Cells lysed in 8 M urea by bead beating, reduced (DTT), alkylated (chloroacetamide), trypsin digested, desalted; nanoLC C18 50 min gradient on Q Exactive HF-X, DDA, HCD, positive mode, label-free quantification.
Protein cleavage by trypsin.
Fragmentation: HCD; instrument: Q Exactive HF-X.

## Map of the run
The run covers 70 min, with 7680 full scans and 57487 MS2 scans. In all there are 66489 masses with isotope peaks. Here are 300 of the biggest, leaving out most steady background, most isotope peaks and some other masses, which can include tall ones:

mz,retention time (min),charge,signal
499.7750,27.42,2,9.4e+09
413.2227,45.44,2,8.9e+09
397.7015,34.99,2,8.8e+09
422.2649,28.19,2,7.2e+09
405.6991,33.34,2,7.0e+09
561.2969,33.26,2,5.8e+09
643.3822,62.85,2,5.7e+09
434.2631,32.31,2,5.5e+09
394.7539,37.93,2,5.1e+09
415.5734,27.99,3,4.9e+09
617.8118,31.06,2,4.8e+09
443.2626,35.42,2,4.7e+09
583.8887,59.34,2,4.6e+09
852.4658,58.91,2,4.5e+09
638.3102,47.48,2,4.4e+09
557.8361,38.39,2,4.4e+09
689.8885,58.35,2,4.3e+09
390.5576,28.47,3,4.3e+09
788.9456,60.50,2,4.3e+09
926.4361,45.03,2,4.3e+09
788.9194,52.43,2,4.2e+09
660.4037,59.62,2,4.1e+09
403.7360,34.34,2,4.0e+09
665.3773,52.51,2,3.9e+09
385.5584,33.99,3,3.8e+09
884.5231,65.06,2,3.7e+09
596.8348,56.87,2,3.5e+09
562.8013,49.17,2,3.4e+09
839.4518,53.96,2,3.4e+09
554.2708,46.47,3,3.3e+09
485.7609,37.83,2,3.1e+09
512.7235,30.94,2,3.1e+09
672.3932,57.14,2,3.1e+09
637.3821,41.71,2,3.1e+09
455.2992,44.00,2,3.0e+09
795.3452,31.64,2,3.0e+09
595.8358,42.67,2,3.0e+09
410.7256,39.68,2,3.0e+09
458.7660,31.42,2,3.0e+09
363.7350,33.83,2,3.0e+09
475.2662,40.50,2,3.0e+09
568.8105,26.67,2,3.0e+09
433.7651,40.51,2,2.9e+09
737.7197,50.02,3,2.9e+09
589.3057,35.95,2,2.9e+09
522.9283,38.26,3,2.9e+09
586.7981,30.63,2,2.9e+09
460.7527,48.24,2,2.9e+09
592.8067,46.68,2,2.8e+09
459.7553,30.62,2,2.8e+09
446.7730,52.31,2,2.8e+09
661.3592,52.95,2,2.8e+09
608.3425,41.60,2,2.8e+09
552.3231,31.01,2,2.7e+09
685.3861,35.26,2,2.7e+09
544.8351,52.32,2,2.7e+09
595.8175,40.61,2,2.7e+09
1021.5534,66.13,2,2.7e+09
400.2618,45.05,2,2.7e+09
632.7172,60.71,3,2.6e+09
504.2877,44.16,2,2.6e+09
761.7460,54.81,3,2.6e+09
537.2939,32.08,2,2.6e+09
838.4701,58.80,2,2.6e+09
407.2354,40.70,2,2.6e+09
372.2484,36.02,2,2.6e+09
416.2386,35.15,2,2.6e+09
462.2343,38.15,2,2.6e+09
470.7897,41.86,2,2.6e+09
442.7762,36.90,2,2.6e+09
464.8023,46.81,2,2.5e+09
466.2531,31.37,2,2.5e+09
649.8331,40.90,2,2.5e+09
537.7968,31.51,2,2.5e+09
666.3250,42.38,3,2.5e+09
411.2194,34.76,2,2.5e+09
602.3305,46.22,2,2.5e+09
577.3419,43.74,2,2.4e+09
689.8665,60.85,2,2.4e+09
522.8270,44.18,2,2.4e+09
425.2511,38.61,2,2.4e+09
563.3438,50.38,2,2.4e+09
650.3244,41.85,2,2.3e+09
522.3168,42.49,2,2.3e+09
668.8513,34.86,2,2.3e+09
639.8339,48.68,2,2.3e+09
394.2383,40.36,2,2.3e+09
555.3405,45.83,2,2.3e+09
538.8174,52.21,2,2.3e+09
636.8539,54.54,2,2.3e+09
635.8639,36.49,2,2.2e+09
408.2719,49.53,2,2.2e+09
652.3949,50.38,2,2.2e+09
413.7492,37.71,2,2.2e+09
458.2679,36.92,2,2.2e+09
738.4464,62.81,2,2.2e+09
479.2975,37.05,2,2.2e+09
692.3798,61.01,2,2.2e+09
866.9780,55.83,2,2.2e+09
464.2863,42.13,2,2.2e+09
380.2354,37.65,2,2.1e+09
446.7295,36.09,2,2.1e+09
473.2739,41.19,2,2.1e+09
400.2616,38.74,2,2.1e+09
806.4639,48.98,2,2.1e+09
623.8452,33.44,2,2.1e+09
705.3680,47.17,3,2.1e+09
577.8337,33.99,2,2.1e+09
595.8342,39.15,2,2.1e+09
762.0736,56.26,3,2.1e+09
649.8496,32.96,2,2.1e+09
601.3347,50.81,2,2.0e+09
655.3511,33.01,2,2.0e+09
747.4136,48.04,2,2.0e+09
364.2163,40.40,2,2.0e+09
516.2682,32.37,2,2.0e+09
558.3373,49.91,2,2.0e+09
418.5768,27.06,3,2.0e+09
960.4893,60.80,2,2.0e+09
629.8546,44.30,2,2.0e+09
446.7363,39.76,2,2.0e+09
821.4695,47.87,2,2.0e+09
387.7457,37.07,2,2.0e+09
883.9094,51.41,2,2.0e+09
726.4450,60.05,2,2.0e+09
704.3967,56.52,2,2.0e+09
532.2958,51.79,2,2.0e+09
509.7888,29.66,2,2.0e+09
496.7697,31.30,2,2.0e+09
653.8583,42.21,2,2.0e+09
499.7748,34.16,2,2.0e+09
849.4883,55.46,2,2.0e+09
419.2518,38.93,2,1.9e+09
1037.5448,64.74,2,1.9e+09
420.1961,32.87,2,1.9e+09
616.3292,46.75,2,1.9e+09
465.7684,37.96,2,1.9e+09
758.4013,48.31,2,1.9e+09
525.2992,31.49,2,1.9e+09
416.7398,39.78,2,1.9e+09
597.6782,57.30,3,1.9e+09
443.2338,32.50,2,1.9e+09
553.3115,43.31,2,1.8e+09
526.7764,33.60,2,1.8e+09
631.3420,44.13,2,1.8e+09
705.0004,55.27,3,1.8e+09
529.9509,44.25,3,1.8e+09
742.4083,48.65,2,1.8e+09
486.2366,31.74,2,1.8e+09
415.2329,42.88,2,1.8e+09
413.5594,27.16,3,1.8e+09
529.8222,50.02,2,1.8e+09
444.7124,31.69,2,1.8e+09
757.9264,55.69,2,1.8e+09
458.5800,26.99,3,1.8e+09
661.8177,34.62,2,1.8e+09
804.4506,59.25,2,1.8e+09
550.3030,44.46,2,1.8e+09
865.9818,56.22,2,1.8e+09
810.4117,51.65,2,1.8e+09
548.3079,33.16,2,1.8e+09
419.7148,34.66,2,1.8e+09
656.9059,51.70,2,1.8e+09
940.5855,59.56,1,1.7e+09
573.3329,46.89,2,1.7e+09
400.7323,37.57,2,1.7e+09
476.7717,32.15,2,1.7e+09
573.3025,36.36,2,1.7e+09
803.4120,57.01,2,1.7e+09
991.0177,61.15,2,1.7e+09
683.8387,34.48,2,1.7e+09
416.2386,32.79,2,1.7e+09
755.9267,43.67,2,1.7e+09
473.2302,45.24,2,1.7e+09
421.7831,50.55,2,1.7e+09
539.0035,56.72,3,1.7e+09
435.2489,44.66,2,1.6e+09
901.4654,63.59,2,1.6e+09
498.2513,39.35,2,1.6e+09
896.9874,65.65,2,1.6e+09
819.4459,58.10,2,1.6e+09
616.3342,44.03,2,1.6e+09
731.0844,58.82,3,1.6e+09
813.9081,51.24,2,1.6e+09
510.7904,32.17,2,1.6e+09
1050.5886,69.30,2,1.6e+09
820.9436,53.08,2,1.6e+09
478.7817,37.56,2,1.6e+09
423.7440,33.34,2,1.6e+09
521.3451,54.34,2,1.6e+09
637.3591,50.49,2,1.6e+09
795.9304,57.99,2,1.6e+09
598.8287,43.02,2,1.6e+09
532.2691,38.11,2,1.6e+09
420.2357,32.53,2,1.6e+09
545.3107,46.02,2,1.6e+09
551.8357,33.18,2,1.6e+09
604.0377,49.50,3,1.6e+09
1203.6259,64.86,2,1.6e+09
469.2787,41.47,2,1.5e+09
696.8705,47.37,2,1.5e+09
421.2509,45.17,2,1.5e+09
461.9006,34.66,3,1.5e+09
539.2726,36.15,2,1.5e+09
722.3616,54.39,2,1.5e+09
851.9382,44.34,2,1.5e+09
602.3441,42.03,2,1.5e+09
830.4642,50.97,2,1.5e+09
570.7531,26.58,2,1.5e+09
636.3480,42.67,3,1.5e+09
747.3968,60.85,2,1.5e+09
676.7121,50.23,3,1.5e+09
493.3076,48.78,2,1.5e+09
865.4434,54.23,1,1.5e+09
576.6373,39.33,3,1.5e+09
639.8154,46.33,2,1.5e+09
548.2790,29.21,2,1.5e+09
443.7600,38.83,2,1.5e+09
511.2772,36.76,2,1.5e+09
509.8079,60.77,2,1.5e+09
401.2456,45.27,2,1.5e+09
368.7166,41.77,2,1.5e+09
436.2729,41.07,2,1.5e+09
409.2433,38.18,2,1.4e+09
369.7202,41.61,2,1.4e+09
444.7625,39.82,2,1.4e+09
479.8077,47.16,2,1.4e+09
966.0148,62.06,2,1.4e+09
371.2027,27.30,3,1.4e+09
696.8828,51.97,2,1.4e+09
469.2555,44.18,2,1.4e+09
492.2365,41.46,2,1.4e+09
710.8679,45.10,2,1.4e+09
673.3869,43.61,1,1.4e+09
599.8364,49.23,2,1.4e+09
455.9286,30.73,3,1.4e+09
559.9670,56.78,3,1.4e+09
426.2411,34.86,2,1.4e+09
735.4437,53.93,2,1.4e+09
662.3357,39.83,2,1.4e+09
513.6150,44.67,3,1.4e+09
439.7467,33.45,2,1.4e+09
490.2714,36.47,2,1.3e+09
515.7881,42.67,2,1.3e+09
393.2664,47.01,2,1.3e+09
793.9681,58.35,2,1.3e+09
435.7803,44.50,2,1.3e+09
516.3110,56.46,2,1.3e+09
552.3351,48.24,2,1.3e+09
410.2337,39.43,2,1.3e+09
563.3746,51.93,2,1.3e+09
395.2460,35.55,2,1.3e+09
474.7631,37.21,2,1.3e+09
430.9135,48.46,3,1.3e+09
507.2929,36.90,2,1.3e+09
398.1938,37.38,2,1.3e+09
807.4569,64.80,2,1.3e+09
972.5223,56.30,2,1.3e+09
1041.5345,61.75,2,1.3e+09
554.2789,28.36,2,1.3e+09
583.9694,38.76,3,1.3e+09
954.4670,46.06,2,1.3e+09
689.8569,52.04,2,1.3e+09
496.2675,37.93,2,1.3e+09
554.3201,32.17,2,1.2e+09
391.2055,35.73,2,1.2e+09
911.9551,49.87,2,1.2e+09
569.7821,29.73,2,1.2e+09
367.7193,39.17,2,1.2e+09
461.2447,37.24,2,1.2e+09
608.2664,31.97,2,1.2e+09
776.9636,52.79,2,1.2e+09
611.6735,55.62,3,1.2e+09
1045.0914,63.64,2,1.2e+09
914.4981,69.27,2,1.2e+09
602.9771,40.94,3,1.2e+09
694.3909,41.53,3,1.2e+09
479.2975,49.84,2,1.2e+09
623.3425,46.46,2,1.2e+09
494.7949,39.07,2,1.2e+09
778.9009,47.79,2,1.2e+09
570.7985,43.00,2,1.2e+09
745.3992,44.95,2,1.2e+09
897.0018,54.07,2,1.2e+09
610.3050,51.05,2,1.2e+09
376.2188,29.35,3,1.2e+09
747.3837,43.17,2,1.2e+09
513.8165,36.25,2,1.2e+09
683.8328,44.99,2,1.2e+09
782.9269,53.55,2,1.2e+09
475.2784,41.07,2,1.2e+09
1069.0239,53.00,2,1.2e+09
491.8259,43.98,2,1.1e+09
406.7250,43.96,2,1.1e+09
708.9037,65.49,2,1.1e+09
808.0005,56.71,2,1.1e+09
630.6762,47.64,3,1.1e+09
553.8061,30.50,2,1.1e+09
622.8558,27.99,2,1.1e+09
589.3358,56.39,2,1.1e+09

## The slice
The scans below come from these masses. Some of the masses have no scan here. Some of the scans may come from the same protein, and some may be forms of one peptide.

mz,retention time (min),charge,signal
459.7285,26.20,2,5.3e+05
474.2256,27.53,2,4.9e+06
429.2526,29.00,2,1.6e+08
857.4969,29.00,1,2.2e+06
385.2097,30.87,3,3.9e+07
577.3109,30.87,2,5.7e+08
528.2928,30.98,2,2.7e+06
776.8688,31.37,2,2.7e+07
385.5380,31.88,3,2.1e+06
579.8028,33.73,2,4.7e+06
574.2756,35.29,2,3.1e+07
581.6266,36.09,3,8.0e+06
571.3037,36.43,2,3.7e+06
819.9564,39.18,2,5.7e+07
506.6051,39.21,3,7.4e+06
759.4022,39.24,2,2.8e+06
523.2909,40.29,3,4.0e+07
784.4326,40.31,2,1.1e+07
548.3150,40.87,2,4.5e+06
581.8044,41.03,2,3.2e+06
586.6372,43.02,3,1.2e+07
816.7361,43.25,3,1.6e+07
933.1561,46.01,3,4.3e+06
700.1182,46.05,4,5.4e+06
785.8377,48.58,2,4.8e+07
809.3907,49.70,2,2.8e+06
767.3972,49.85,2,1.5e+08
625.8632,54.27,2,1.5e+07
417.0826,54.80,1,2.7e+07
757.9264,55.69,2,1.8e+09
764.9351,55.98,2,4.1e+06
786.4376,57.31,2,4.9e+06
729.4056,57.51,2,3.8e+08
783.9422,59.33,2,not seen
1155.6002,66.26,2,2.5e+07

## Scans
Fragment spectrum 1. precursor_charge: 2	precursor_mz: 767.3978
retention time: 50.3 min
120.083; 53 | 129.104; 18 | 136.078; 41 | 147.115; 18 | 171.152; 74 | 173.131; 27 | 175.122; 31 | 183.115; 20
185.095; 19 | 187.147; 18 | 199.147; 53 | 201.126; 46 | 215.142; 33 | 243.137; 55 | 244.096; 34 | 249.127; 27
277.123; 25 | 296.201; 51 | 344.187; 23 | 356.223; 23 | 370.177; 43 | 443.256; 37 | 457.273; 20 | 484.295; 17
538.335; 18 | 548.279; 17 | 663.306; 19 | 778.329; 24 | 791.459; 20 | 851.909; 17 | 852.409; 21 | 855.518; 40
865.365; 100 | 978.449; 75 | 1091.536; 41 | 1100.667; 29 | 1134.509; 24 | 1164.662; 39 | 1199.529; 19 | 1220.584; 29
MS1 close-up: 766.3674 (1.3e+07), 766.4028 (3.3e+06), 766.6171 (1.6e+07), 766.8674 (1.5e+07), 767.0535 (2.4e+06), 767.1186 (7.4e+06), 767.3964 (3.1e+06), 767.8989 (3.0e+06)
Marked peaks:
129.104	y1-H2O
147.115	y1
173.131	a2
183.115	b2-H2O
201.126	b2
296.201	b3-H2O
344.187	int TIE
356.223	int IEL
443.256	b4
457.273	int TIEL
538.335	b5-H2O
548.279	y5
663.306	y6
778.329	y7
865.365	y8
978.449	y9
1091.536	y10
1220.584	y11
Call: VTIELLSDDTDNAK (0.99)

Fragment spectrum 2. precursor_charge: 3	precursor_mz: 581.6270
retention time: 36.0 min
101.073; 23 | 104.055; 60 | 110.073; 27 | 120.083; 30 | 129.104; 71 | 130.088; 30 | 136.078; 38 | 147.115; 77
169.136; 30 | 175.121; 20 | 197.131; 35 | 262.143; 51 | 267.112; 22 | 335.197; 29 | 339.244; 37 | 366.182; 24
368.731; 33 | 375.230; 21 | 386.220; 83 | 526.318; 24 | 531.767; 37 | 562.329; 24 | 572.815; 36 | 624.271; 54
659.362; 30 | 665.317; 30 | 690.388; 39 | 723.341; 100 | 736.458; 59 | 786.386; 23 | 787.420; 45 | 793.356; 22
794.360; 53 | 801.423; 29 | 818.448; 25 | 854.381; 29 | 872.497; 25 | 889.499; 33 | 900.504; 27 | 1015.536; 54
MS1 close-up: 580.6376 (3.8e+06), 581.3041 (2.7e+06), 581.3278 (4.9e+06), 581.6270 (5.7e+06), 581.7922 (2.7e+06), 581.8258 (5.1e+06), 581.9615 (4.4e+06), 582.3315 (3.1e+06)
Marked peaks:
101.073	immonium Q
104.055	immonium M
110.073	immonium H
129.104	y1-H2O
130.088	y1-NH3
147.115	y1
267.112	b2
335.197	y3
366.182	b3
562.329	y5
624.271	b5
690.388	y6
723.341	b6
801.423	y7-NH3
818.448	y7
854.381	b7
Call: EHVEEVMAQQNLTSK (0.99)
Likely co-fragmented peptide: RPELYQLDK [z=2] - y2 262.143, y3 375.230, b5 659.362, b6 787.420, b7 900.504, b8 1015.536

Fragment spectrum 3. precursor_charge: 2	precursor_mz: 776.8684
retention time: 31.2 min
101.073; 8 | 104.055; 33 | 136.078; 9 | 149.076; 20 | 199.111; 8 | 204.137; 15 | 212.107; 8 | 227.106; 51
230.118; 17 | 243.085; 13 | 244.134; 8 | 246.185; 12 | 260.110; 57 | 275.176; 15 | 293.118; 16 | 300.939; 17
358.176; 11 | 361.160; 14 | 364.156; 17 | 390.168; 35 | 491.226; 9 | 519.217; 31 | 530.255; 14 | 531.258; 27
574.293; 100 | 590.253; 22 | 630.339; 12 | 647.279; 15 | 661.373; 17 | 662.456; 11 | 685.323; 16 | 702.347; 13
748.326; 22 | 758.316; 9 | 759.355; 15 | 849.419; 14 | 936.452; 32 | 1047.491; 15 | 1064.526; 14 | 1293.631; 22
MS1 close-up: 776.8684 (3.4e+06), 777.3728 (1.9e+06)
Marked peaks:
101.073	immonium Q
104.055	immonium M
204.137	y2
212.107	int QT-H2O
230.118	int QT
243.085	b2-NH3
260.110	b2
275.176	y3
358.176	int QTQ
361.160	b3
574.293	y6
685.323	y7-NH3
702.347	y7
849.419	y8
936.452	y9
1047.491	y10-NH3
1064.526	y10
1293.631	y12
Call: MQTQQSFQPSDAGK (0.99)

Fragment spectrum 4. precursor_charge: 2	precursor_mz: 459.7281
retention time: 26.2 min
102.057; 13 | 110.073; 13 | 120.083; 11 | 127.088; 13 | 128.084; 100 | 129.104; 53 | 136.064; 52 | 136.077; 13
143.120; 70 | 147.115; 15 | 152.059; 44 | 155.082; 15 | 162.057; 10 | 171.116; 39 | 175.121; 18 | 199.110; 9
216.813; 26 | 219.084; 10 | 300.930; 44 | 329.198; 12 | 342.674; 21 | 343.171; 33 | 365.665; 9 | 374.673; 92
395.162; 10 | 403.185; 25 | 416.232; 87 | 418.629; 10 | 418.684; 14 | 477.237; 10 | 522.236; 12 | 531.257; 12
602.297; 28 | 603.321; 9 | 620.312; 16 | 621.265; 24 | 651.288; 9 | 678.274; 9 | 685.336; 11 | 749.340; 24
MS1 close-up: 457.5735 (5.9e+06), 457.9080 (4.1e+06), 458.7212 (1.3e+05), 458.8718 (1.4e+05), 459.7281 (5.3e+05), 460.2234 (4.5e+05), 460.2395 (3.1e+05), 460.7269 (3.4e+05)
Marked peaks: no ion series assigned
Call: unknown

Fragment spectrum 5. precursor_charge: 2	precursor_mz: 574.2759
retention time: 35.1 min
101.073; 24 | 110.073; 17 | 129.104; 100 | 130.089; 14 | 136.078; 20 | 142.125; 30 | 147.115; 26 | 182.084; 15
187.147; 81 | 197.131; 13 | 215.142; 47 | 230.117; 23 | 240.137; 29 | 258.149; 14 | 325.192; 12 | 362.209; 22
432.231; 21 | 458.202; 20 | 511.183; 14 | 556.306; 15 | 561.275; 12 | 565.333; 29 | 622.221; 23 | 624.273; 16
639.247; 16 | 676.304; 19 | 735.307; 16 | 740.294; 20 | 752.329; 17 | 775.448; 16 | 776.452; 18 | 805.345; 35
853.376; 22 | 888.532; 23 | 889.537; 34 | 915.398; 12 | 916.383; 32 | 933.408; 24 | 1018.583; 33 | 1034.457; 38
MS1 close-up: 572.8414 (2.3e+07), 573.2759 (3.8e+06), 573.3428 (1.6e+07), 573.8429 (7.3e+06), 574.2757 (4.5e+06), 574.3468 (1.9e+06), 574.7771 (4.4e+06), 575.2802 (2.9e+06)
Marked peaks:
101.073	immonium Q
110.073	immonium H
136.078	immonium Y
182.084	y1
187.147	a2
197.131	b2-H2O
215.142	b2
230.117	int TQ
325.192	b3-H2O
432.231	y3
458.202	y7-H2O++
511.183	int EDEH
561.275	y4
676.304	y5
805.345	y6
853.376	b7
915.398	y7-H2O
916.383	y7-NH3
933.408	y7
1034.457	y8
Call: ITQEDEHIY (0.99)

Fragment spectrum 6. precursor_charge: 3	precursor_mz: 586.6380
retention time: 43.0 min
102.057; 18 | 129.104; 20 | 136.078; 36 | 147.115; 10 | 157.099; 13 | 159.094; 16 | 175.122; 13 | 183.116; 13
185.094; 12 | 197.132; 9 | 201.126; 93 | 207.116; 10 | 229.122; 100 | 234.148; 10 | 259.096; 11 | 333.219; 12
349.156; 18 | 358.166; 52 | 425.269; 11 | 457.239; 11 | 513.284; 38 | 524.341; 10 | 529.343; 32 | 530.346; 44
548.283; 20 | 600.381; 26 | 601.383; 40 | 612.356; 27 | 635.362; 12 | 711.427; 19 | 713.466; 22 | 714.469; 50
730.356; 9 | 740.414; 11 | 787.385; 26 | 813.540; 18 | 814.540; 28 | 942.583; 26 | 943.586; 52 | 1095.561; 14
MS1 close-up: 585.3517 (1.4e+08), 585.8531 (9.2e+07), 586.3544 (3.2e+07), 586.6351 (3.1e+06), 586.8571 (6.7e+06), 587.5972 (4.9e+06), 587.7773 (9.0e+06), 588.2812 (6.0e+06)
Marked peaks:
102.057	immonium E
136.078	immonium Y
157.099	a2
175.122	y1
185.094	b2
425.269	y3
524.341	y4
548.283	y9++
635.362	y5-H2O
740.414	y6
1095.561	y9
Call: SPYTLTPEESEVIHR (0.90)

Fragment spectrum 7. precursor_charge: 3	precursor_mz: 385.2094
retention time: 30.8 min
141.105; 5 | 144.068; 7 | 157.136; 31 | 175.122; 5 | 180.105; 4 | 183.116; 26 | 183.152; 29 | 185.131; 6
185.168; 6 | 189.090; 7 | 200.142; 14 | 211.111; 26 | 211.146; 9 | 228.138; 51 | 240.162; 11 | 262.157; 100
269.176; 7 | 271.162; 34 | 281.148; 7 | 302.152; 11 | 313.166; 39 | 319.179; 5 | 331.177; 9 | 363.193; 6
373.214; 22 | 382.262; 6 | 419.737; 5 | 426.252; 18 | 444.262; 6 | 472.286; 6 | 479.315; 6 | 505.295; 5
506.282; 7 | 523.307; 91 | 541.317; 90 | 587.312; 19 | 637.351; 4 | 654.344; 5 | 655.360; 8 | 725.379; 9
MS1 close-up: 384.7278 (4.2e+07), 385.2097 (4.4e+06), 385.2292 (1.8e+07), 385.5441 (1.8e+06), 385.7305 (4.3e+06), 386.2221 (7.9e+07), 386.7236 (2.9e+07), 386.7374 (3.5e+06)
Marked peaks:
175.122	y1
189.090	a2
363.193	y6++
419.737	y7++
654.344	y5
725.379	y6
Call: DTVLANEHVR (0.90)

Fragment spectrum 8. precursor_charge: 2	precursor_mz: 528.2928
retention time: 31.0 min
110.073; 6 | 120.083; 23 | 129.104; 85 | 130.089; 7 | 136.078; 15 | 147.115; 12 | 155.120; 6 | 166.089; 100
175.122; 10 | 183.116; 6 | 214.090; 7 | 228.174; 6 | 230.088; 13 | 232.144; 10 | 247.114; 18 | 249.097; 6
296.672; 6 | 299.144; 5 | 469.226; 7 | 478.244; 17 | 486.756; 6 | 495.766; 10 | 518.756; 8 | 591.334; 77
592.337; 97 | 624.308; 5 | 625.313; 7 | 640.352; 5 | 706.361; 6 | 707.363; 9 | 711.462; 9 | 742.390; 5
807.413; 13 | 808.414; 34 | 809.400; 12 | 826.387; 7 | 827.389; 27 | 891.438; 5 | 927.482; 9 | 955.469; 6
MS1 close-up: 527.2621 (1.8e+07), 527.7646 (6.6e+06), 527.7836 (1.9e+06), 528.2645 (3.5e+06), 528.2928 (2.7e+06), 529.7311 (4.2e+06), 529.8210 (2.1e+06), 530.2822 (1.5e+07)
Marked peaks:
136.078	immonium Y
175.122	y1
742.390	y5
927.482	y7
Call: KNAYYQLR (0.90)

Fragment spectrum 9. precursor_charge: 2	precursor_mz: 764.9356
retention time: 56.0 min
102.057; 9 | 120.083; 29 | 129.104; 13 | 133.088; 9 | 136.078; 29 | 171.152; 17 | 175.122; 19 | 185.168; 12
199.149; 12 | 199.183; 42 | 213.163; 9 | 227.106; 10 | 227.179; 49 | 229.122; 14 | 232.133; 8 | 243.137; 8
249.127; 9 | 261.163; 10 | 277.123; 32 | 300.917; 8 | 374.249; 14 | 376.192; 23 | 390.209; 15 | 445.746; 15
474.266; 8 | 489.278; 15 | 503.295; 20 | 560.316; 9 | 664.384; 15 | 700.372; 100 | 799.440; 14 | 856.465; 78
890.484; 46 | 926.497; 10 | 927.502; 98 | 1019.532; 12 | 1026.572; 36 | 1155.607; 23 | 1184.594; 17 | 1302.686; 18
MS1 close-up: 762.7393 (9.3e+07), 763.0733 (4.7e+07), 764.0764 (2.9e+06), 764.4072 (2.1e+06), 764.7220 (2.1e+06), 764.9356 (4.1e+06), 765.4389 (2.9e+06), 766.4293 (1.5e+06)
Marked peaks: no ion series assigned
Call: none found

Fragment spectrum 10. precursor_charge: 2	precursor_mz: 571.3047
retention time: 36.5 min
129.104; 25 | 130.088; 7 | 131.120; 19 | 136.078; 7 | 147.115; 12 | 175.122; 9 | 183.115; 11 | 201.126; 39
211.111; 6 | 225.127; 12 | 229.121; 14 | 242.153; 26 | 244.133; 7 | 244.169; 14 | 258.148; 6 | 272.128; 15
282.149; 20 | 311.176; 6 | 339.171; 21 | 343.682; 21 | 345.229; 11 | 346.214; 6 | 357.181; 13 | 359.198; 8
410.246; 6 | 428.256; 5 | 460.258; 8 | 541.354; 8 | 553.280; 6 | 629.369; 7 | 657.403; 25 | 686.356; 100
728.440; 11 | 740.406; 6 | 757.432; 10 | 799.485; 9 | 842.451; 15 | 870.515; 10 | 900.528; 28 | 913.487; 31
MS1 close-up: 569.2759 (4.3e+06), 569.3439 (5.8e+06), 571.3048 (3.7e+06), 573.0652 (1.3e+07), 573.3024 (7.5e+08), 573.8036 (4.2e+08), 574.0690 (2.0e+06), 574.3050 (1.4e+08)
Marked peaks:
175.122	y1
201.126	a2
211.111	b2-H2O
229.121	b2
282.149	b3-H2O
339.171	b4-H2O
343.682	y6++
345.229	y3
357.181	b4
460.258	y4
686.356	y6
842.451	y8
913.487	y9
Call: EVAGVPEDVAR (0.99)

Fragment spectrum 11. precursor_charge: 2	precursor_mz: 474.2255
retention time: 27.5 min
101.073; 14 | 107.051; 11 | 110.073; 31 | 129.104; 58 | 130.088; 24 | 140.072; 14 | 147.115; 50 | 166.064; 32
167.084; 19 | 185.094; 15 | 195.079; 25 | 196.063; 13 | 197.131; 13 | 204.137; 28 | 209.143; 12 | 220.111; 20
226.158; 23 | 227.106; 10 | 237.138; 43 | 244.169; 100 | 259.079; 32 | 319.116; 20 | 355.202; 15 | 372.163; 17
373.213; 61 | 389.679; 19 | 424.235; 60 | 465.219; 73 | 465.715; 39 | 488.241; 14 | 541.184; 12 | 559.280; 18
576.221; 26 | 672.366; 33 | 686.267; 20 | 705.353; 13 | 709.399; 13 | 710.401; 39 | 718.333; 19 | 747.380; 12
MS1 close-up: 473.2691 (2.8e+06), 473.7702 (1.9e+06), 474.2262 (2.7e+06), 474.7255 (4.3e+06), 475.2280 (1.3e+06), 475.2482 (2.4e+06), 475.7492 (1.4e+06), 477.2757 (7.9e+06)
Marked peaks:
130.088	y1-NH3
147.115	y1
185.094	b2-H2O
373.213	y3
465.219	precursor-H2O++
465.715	precursor-NH3++
488.241	y4
559.280	y5
Call: TTDAADPQ[Deamidated]K (0.95)

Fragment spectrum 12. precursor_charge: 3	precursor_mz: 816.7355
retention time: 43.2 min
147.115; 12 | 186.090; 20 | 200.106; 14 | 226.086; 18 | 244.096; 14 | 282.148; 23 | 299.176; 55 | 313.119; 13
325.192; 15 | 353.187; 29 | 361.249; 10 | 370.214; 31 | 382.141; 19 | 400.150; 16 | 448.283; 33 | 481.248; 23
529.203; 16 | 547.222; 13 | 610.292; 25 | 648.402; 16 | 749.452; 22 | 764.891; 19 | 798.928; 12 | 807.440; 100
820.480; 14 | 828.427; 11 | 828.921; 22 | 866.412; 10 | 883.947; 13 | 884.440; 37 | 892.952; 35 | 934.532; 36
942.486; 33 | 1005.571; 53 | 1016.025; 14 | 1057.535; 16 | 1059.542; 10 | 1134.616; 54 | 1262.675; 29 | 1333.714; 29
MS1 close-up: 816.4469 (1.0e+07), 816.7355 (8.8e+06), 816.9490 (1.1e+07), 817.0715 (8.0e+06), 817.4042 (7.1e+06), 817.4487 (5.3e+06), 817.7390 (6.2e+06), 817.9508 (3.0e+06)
Marked peaks:
226.086	b2-H2O
244.096	b2
299.176	int QLG
313.119	b3-H2O
400.150	b4-H2O
547.222	b5-H2O
764.891	y14++
828.427	y7
828.921	y15++
883.947	y16-H2O++
884.440	y16-NH3++
892.952	y16++
942.486	y17++
1016.025	y18++
1057.535	y10
1059.542	y19++
Call: ENSSFVQQTEQLGTAHAVM[Oxidation]QAR (0.90)

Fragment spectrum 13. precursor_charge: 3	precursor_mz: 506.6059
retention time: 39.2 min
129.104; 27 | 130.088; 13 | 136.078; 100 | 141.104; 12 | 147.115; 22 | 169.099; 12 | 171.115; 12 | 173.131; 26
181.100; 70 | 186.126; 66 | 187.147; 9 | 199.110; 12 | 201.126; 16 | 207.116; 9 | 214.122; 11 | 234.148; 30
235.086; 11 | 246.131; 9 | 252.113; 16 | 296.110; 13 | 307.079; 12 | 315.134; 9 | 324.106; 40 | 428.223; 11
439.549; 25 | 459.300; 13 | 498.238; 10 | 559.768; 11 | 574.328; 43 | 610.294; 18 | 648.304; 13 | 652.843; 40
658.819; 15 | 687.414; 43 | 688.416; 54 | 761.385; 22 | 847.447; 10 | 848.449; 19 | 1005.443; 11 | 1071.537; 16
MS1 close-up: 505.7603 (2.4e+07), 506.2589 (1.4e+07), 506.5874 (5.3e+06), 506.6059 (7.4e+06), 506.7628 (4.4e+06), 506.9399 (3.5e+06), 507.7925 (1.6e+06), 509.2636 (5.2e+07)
Marked peaks:
130.088	y1-NH3
147.115	y1
186.126	a2
214.122	b2
234.148	y2
652.843	y11++
Call: NVPFNNRVDLDSK (0.90)

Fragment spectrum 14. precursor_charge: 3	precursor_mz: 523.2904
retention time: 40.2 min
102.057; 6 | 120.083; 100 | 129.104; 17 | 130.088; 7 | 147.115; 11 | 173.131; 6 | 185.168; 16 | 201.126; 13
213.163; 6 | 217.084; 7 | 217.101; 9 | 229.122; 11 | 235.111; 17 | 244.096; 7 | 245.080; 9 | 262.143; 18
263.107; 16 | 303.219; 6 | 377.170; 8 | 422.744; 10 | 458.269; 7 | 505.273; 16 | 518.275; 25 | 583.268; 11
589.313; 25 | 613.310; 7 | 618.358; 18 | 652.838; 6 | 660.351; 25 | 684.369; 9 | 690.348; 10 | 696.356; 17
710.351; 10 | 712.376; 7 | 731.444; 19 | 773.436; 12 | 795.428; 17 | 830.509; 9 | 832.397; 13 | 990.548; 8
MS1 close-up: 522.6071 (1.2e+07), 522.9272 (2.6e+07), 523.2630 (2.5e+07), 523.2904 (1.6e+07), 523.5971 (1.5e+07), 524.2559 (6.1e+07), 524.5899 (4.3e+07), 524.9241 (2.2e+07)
Marked peaks:
518.275	y5
583.268	b5
589.313	y6
660.351	y7
696.356	b6
773.436	y8
795.428	b7
Call: PNHYAIVLAAGQGTR (0.90)
Likely co-fragmented peptide: FDENAC[Carbamidomethyl]VIIKDDK [z=3] - y1 147.115, y2 262.143, b2 263.107, y3 377.170, y5 618.358, y6 731.444, y7 830.509, y8 990.548

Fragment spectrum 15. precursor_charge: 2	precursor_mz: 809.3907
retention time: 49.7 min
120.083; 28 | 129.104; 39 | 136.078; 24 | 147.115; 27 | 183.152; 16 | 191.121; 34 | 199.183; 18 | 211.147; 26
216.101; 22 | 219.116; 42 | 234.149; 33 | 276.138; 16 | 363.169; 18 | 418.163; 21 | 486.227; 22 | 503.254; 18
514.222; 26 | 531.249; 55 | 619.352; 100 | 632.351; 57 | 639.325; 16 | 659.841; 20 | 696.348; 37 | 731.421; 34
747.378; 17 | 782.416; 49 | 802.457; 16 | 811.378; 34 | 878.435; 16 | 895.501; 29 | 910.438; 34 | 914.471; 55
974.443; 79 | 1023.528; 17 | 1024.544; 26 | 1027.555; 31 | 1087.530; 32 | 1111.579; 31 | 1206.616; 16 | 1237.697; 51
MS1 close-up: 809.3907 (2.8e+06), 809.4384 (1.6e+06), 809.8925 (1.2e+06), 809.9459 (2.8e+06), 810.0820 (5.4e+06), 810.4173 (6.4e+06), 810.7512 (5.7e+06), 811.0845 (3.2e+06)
Marked peaks:
120.083	immonium F
129.104	y1-H2O
136.078	immonium Y
147.115	y1
418.163	b4
503.254	a5
514.222	b5-NH3
531.249	b5
632.351	y6-CH4SO
639.325	y5
696.348	y6
747.378	y7-CH4SO
811.378	y7
910.438	y8-CH4SO
974.443	y8
1023.528	y9-CH4SO
1087.530	y9
Call: TSDNLIYN[Deamidated]GPFTM[Oxidation]K (0.98)

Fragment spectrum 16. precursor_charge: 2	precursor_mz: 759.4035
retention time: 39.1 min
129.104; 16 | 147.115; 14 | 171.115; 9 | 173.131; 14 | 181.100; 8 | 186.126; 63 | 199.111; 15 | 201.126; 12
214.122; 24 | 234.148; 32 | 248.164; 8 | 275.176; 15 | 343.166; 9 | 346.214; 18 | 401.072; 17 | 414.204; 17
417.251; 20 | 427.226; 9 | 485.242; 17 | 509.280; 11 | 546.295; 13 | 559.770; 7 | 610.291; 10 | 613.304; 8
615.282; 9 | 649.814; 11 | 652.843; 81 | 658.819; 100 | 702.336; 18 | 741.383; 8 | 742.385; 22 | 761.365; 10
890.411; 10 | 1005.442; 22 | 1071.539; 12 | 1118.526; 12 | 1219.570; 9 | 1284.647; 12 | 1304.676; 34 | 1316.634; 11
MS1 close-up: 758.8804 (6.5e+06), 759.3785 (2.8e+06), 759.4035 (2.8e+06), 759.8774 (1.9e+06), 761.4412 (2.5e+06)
Same neutral mass as scan 13, at another charge and at about the same time. Recurring here: scan 13's b2, y1, y2 and y11++.
Marked peaks:
129.104	y1-H2O
147.115	y1
186.126	a2
214.122	b2
234.148	y2
652.843	y11++
1284.647	b11
1304.676	y11
Call: NVPFNNRVDLDSK (0.90)
Likely co-fragmented peptide: LSPTIDEHDFNTK [z=2] - b2 201.126, y2 248.164, y4 509.280, y6 761.365, y7 890.411, y8 1005.442, y9 1118.526, y10 1219.570, y11 1316.634

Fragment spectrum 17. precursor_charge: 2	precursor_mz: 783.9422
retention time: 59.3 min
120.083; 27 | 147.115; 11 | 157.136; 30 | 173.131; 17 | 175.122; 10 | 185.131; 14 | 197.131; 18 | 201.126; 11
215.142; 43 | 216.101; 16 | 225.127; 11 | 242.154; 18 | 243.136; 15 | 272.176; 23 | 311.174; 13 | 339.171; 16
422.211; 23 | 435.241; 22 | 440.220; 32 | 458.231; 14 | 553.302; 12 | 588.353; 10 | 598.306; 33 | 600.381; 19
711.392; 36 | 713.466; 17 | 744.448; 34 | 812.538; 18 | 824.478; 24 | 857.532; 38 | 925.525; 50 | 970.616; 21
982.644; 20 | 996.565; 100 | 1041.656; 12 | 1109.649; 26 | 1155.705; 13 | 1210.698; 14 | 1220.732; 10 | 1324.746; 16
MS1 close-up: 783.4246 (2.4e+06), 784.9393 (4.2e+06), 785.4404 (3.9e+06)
Marked peaks:
157.136	int LA-CO
175.122	y1
185.131	int LA
215.142	a2
216.101	int NT
225.127	b2-H2O
243.136	b2
272.176	y2
339.171	b3-H2O
435.241	y3
440.220	b4-H2O
458.231	b4
553.302	b5-H2O
598.306	y4
711.392	y5
824.478	y6
925.525	y7
996.565	y8
1109.649	y9
1210.698	y10
1324.746	y11
Call: EINTLATLIYYPR (0.99)

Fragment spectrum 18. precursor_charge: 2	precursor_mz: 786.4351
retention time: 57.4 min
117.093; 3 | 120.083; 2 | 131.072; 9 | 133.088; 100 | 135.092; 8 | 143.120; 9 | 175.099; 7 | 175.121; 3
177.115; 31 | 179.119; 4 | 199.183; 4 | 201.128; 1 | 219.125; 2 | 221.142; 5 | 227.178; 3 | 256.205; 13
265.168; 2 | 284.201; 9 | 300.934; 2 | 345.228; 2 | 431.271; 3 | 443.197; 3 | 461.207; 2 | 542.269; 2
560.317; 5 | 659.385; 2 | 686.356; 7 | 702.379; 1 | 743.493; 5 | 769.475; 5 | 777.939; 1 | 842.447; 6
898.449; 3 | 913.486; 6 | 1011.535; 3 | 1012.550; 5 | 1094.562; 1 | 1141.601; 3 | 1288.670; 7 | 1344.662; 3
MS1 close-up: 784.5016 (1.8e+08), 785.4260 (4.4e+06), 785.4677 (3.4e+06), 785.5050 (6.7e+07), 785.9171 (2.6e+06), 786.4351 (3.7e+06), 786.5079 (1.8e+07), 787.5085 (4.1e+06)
Against scan 10, this peptide measures about 430.26 Da heavier. The peaks in common include scan 10's y1, y3, y6, y8 and y9. Shifted by that mass: that scan's b2 to 659.385 (b5 here).
Marked peaks:
120.083	immonium F
143.120	a1
175.121	y1
256.205	a2
284.201	b2
345.228	y3
431.271	b3
560.317	b4
659.385	b5
686.356	y6
842.447	y8
913.486	y9
1012.550	y10
1141.601	y11
1288.670	y12
Call: [Carbamidomethyl]-ILFEVAGVPEDVAR (0.70)

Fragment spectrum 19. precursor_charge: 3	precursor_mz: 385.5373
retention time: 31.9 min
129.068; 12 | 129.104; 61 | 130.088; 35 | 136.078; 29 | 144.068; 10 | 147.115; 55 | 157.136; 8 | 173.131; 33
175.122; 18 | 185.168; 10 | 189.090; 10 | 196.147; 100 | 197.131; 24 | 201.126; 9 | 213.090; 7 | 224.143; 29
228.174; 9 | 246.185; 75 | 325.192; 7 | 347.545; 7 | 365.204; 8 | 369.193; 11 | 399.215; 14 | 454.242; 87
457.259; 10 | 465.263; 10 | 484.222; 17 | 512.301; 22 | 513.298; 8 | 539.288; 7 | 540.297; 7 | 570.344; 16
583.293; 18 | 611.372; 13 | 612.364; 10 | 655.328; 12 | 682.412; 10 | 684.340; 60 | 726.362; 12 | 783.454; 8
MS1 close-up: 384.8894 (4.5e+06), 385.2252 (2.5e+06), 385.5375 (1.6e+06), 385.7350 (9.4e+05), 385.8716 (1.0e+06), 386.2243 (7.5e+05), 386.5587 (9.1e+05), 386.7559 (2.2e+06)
Marked peaks:
175.122	y1
189.090	a2
540.297	y4
655.328	y5
726.362	y6
Call: DTVLAN[Deamidated]EHVR (0.45)

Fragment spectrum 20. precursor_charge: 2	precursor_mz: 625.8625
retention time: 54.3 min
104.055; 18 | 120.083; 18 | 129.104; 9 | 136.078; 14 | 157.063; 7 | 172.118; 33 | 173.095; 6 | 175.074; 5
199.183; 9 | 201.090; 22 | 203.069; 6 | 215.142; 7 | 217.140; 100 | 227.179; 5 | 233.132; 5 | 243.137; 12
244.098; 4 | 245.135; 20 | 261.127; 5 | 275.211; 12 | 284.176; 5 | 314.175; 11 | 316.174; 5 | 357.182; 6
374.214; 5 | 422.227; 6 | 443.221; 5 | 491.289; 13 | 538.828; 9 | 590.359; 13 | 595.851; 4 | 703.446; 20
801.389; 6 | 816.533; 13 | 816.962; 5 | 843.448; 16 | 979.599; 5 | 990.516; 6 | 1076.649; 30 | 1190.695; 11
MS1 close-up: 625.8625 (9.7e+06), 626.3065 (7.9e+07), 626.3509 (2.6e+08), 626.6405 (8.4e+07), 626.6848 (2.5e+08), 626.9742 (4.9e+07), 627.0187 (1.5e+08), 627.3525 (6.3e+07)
Marked peaks:
120.083	immonium F
199.183	a2
227.179	b2
Call: LIELTNFVSSK (0.60)

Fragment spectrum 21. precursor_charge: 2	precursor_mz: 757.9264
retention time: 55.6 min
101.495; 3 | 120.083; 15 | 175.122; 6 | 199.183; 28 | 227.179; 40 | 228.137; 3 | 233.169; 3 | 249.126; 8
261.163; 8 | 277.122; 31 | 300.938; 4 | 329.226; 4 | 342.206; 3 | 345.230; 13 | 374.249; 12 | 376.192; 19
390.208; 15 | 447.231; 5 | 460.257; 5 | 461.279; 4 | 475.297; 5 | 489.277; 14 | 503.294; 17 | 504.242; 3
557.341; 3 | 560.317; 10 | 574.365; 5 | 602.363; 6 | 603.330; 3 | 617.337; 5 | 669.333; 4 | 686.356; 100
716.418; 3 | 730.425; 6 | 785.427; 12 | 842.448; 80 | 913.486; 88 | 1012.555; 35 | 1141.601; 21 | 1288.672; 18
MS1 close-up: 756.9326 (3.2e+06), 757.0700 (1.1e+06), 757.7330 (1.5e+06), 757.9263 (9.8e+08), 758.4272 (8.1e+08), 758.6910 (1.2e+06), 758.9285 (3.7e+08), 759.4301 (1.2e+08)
Against scan 10, the neutral mass is about 373.24 Da heavier. The peaks in common include scan 10's y1, y3, y4, y6, y8 and y9. Moved by the same mass: scan 10's b2 to 602.363 (b5 here), b4 to 730.425 (b7 here).
Marked peaks:
120.083	immonium F
175.122	y1
199.183	a2
227.179	b2
228.137	int VAG
233.169	int LF-CO
249.126	int FE-CO
261.163	int LF
277.122	int FE
345.230	y3
374.249	b3
376.192	int FEV
390.208	int LFE
447.231	int FEVA
460.257	y4
475.297	a4
489.277	int LFEV
503.294	b4
574.365	a5
602.363	b5
669.333	y6-NH3
686.356	y6
730.425	b7
785.427	y7
842.448	y8
913.486	y9
1012.555	y10
1141.601	y11
1288.672	y12
Call: ILFEVAGVPEDVAR (0.99)

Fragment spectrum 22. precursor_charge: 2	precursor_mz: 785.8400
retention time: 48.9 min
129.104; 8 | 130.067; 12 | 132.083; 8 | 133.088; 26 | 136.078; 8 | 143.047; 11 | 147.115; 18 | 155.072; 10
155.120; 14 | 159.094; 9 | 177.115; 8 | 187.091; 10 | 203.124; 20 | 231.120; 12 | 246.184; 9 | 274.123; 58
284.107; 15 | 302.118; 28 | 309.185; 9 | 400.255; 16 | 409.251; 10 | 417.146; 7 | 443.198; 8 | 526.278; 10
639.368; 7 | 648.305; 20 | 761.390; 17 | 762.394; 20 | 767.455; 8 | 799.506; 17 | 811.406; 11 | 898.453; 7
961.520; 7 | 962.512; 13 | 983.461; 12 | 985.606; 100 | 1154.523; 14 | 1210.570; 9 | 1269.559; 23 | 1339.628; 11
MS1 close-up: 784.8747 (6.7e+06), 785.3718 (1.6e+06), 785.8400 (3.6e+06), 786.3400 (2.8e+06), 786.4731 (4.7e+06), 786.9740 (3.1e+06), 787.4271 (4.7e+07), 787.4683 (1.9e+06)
Marked peaks:
129.104	y1-H2O
136.078	immonium Y
147.115	y1
159.094	immonium W
246.184	y2
274.123	a2
284.107	b2-H2O
302.118	b2
409.251	y3
417.146	b3
811.406	y6
983.461	y8
1154.523	y10
1269.559	y11
Call: DWDGNGDSWEYVK (0.99)

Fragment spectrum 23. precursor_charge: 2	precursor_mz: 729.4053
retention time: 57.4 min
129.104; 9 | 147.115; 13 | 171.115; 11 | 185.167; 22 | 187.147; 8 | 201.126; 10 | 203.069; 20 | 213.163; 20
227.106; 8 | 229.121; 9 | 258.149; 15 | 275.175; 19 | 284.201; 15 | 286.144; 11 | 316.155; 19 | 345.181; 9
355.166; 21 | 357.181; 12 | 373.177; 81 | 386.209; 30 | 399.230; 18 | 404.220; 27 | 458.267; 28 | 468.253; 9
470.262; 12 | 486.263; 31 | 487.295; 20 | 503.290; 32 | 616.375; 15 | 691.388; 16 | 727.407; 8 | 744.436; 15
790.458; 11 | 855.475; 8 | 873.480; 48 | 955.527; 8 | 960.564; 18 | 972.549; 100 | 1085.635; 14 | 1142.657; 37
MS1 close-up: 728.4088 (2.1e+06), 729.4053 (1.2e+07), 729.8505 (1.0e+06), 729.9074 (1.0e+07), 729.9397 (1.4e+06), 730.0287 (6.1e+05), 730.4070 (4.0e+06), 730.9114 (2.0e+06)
Marked peaks:
129.104	y1-H2O
147.115	y1
171.115	int LG
201.126	int DL-CO
203.069	b2
229.121	int DL
258.149	y2-NH3
275.175	y2
286.144	int DLG
316.155	b3
345.181	a4
355.166	b4-H2O
357.181	int VEQ
373.177	b4
386.209	y3-H2O
404.220	y3
458.267	a5
468.253	b5-H2O
486.263	b5
503.290	y4
616.375	y5
727.407	y6-NH3
744.436	y6
855.475	y7-H2O
873.480	y7
955.527	b9
972.549	y8
1085.635	y9
1142.657	y10
Call: SDLGIVEQIVEQK (0.99)
Likely co-fragmented peptide: VLADVGLVGFPSVGK [z=2] - b2 213.163, b3 284.201, b4 399.230, y5 487.295, y7 691.388, y8 790.458, y10 960.564

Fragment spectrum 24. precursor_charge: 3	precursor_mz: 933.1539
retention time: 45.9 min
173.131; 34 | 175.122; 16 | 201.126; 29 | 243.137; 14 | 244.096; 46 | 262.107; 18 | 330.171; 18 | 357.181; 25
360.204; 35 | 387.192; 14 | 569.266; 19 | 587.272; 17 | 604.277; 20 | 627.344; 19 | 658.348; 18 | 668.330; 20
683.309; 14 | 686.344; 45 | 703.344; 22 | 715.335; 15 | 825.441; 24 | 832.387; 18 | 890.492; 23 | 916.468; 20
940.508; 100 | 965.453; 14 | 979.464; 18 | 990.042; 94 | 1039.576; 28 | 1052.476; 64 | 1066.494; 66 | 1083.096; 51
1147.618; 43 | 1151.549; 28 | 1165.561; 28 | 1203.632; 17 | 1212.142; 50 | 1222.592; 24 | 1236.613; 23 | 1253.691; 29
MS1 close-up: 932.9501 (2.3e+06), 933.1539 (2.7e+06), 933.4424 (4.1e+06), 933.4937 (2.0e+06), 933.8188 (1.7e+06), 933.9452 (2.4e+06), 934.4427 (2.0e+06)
Marked peaks:
173.131	int SI-CO
201.126	int SI
243.137	int IE
244.096	b3-H2O
262.107	b3
330.171	int SIE
357.181	b4-H2O
627.344	y11++
940.508	y17++
990.042	y18++
1039.576	y19++
1083.096	y20++
1147.618	y21++
1203.632	y22-NH3++
1212.142	y22++
1253.691	y11
Call: SSSIEESVVGNEVQVGPYAHLRPQSK (0.90)

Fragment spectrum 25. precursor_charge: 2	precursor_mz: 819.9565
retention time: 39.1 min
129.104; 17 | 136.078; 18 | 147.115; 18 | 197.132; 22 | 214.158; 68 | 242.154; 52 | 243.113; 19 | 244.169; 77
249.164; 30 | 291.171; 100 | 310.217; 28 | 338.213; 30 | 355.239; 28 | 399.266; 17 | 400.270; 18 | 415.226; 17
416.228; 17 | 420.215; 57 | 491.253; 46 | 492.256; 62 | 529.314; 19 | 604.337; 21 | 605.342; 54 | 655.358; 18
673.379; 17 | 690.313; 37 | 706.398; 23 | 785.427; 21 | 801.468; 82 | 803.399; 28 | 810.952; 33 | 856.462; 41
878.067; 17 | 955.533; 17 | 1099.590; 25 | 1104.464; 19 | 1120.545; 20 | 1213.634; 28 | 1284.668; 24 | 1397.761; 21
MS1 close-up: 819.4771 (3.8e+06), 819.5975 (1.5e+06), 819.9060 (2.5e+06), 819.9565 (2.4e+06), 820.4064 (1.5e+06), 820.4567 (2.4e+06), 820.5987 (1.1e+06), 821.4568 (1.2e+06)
Marked peaks:
129.104	y1-H2O
147.115	y1
197.132	int VP
214.158	a2
242.154	b2
243.113	int ANG
244.169	y2
338.213	b3-NH3
355.239	b3
785.427	y7
810.952	precursor-H2O++
856.462	y8
955.533	y9
1099.590	y11
1213.634	y12
1284.668	y13
1397.761	y14
Call: QILANGSVAADQQVPK (0.99)

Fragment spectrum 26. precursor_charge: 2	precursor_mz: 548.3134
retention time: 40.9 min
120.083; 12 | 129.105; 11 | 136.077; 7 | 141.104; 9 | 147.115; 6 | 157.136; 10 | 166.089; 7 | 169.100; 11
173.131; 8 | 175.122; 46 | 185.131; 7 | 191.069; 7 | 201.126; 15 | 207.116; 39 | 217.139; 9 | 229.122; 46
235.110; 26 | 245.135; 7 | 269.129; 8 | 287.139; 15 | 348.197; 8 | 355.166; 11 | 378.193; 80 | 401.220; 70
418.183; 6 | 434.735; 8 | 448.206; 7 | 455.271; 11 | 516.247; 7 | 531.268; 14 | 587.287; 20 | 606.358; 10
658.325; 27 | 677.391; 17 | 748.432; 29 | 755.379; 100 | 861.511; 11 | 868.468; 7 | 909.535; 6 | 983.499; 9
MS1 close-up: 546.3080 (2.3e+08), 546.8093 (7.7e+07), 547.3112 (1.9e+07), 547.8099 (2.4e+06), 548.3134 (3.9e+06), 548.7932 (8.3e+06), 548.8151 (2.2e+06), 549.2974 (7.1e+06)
Marked peaks:
120.083	immonium F
129.105	y1-H2O
147.115	y1
207.116	a2
235.110	b2
287.139	int AAGS
348.197	b3
401.220	b4-H2O
606.358	y6
677.391	y7
748.432	y8
861.511	y9
Call: SFIAAGSTITK (0.99)

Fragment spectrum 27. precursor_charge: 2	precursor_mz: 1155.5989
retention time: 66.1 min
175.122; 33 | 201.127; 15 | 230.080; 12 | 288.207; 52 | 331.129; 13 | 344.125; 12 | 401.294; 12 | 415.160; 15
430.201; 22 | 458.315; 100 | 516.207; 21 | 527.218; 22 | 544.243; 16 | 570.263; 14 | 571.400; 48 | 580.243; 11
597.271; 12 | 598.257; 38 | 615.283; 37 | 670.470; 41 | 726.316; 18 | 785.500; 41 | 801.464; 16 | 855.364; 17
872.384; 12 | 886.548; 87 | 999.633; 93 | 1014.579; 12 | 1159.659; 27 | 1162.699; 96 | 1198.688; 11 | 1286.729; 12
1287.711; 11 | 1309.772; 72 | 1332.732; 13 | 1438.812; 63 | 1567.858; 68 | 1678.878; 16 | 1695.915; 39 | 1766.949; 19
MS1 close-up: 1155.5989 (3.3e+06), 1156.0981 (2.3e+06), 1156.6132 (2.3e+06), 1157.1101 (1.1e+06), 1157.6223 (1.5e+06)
Marked peaks:
175.122	y1
201.127	b2
230.080	int ND
288.207	y2
331.129	int TND
344.125	int NDN
401.294	y3
415.160	int NDNA
430.201	b4
458.315	y4
527.218	b5-NH3
544.243	b5
571.400	y5
597.271	b6-H2O
598.257	b6-NH3
615.283	b6
670.470	y6
726.316	b7-NH3
785.500	y7
855.364	b8-NH3
872.384	b8
886.548	y8
999.633	y9
1162.699	y10
1309.772	y11
1438.812	y12
1567.858	y13
1678.878	y14-NH3
1695.915	y14
1766.949	y15
Call: VTNDNAQEEFYLTDVIGILR (0.99)

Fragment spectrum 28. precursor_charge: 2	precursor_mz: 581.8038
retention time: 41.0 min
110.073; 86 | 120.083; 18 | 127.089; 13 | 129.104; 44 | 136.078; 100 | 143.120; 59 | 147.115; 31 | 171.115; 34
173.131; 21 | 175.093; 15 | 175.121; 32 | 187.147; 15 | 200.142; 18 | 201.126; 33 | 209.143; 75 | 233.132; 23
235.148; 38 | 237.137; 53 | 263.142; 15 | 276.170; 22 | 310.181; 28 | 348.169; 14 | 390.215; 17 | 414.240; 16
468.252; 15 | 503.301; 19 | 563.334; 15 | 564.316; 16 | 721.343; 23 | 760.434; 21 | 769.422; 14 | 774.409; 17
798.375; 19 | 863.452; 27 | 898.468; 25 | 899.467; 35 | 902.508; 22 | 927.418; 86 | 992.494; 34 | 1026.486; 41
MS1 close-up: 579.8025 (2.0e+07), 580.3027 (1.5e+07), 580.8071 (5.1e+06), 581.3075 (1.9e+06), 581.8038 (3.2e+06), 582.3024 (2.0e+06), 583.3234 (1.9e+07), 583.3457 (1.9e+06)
Marked peaks:
143.120	a2
171.115	b2
175.121	y1
390.215	y3
503.301	y4
863.452	y7
992.494	y8
Call: AVESSWITNR (0.99)

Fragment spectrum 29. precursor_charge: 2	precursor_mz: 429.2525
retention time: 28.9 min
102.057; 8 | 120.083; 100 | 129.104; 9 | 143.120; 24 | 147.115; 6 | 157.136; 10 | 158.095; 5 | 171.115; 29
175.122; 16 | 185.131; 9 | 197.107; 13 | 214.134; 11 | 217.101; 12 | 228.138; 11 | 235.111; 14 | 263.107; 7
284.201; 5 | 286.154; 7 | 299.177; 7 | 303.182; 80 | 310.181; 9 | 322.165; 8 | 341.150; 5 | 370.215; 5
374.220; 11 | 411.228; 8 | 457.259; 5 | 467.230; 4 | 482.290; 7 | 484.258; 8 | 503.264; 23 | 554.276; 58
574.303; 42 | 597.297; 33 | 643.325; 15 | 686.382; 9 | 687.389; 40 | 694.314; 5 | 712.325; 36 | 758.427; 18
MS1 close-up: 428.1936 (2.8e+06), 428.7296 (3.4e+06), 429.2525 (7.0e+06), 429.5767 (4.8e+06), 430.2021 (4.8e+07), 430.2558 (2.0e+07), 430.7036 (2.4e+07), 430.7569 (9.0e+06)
Marked peaks:
102.057	immonium E
143.120	a2
157.136	int AL-CO
158.095	y1-NH3
171.115	b2
175.122	y1
185.131	int AL
284.201	b3
286.154	y2-NH3
303.182	y2
374.220	y3
503.264	y4
574.303	y5
687.389	y6
758.427	y7
Call: VALAEAQR (0.99)

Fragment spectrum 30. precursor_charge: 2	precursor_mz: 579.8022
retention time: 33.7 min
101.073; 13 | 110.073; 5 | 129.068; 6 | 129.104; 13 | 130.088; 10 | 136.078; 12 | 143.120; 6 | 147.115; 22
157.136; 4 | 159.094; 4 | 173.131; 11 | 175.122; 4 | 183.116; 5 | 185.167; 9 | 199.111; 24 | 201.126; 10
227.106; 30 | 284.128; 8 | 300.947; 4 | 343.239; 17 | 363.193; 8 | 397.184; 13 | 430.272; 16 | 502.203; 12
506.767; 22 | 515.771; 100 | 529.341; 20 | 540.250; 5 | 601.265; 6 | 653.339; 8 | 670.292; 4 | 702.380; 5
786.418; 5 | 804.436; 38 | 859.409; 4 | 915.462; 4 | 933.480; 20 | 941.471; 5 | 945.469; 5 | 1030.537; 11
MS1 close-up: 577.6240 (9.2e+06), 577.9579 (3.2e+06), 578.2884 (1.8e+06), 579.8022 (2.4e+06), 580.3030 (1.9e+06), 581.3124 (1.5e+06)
Marked peaks:
101.073	a2
129.068	b2
129.104	y1-H2O
130.088	y1-NH3
147.115	y1
159.094	immonium W
199.111	int PE-CO
227.106	int PE
284.128	int PEG
343.239	y3
430.272	y4
502.203	int PEGW[Dioxidation]
506.767	y9-H2O++
515.771	y9++
529.341	y5
804.436	y7
915.462	y8-H2O
933.480	y8
1030.537	y9
Call: GAPEGW[Dioxidation]VSPVK (0.90)

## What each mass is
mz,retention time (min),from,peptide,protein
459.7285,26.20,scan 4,unlabelled,-
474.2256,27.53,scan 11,TTDAADPQ[Deamidated]K,oppA
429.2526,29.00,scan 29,VALAEAQR,glmU
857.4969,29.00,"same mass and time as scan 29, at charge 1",VALAEAQR,glmU
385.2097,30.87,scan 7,DTVLANEHVR,oppA
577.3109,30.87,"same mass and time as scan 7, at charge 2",DTVLANEHVR,oppA
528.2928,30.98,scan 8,KNAYYQLR,fbp
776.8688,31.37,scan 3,MQTQQSFQPSDAGK,rsmI
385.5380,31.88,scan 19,DTVLAN[Deamidated]EHVR (only a guess),"oppA, if the peptide is right"
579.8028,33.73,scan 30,GAPEGW[Dioxidation]VSPVK,rplP
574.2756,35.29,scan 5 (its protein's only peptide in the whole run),ITQEDEHIY,cydB (rests on one peptide)
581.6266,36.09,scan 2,EHVEEVMAQQNLTSK,rsmI
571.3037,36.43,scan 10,EVAGVPEDVAR,rplP
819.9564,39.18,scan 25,QILANGSVAADQQVPK,oppA
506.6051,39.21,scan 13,NVPFNNRVDLDSK,oppA
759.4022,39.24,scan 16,NVPFNNRVDLDSK,oppA
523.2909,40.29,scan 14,PNHYAIVLAAGQGTR,glmU
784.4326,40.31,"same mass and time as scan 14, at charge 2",PNHYAIVLAAGQGTR,glmU
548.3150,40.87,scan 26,SFIAAGSTITK,glmU
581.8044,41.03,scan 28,AVESSWITNR,rplP
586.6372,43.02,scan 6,SPYTLTPEESEVIHR,fbp
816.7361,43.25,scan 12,ENSSFVQQTEQLGTAHAVM[Oxidation]QAR,glmU
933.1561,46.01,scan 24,SSSIEESVVGNEVQVGPYAHLRPQSK,glmU
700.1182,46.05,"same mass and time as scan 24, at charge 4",SSSIEESVVGNEVQVGPYAHLRPQSK,glmU
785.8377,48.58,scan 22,DWDGNGDSWEYVK,oppA
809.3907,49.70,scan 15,TSDNLIYN[Deamidated]GPFTM[Oxidation]K,oppA
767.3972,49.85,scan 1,VTIELLSDDTDNAK,oppA
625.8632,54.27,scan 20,LIELTNFVSSK (uncertain),"fbp, if the peptide is right"
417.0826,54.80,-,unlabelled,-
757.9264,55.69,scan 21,ILFEVAGVPEDVAR,rplP
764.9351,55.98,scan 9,unlabelled,-
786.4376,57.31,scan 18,[Carbamidomethyl]-ILFEVAGVPEDVAR (uncertain),"rplP, if the peptide is right"
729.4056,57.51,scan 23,SDLGIVEQIVEQK,glmU
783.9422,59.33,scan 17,EINTLATLIYYPR,fbp
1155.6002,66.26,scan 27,VTNDNAQEEFYLTDVIGILR,glmU

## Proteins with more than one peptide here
- Scans 1, 7, 11, 13, 15, 16, 22 and 25: 7 peptides of Peptide ABC transporter substrate-binding protein (oppA, A0A1D2KMJ9). These scans cover residues 209-235, 310-319, 334-349, 394-407, 430-442 and 491-499 of its 554 residues. Scan 19 may belong here too.
- Scans 2 and 3: 2 peptides of Ribosomal RNA small subunit methyltransferase I (rsmI, A0A1D2LGR4). These scans cover residues 1-14 and 251-265 of its 299 residues.
- Scans 6, 8 and 17: 3 peptides of Fructose-1,6-bisphosphatase class 3 (fbp, A0A1D2LZ08). These scans cover residues 80-92, 368-382 and 506-513 of its 656 residues. Scan 20 may belong here too.
- Scans 10, 21, 28 and 30: 4 peptides of Large ribosomal subunit protein uL16 (rplP, A0A1D2KCY3). These scans cover residues 36-45, 88-98 and 102-115 of its 144 residues. Scan 18 may belong here too.
- Scans 12, 14, 23, 24, 26, 27 and 29: 7 peptides of Bifunctional protein GlmU (glmU, A0A1D2LGS4). These scans cover residues 2-16, 66-87, 145-157, 188-207, 231-238, 312-337 and 419-429 of its 458 residues.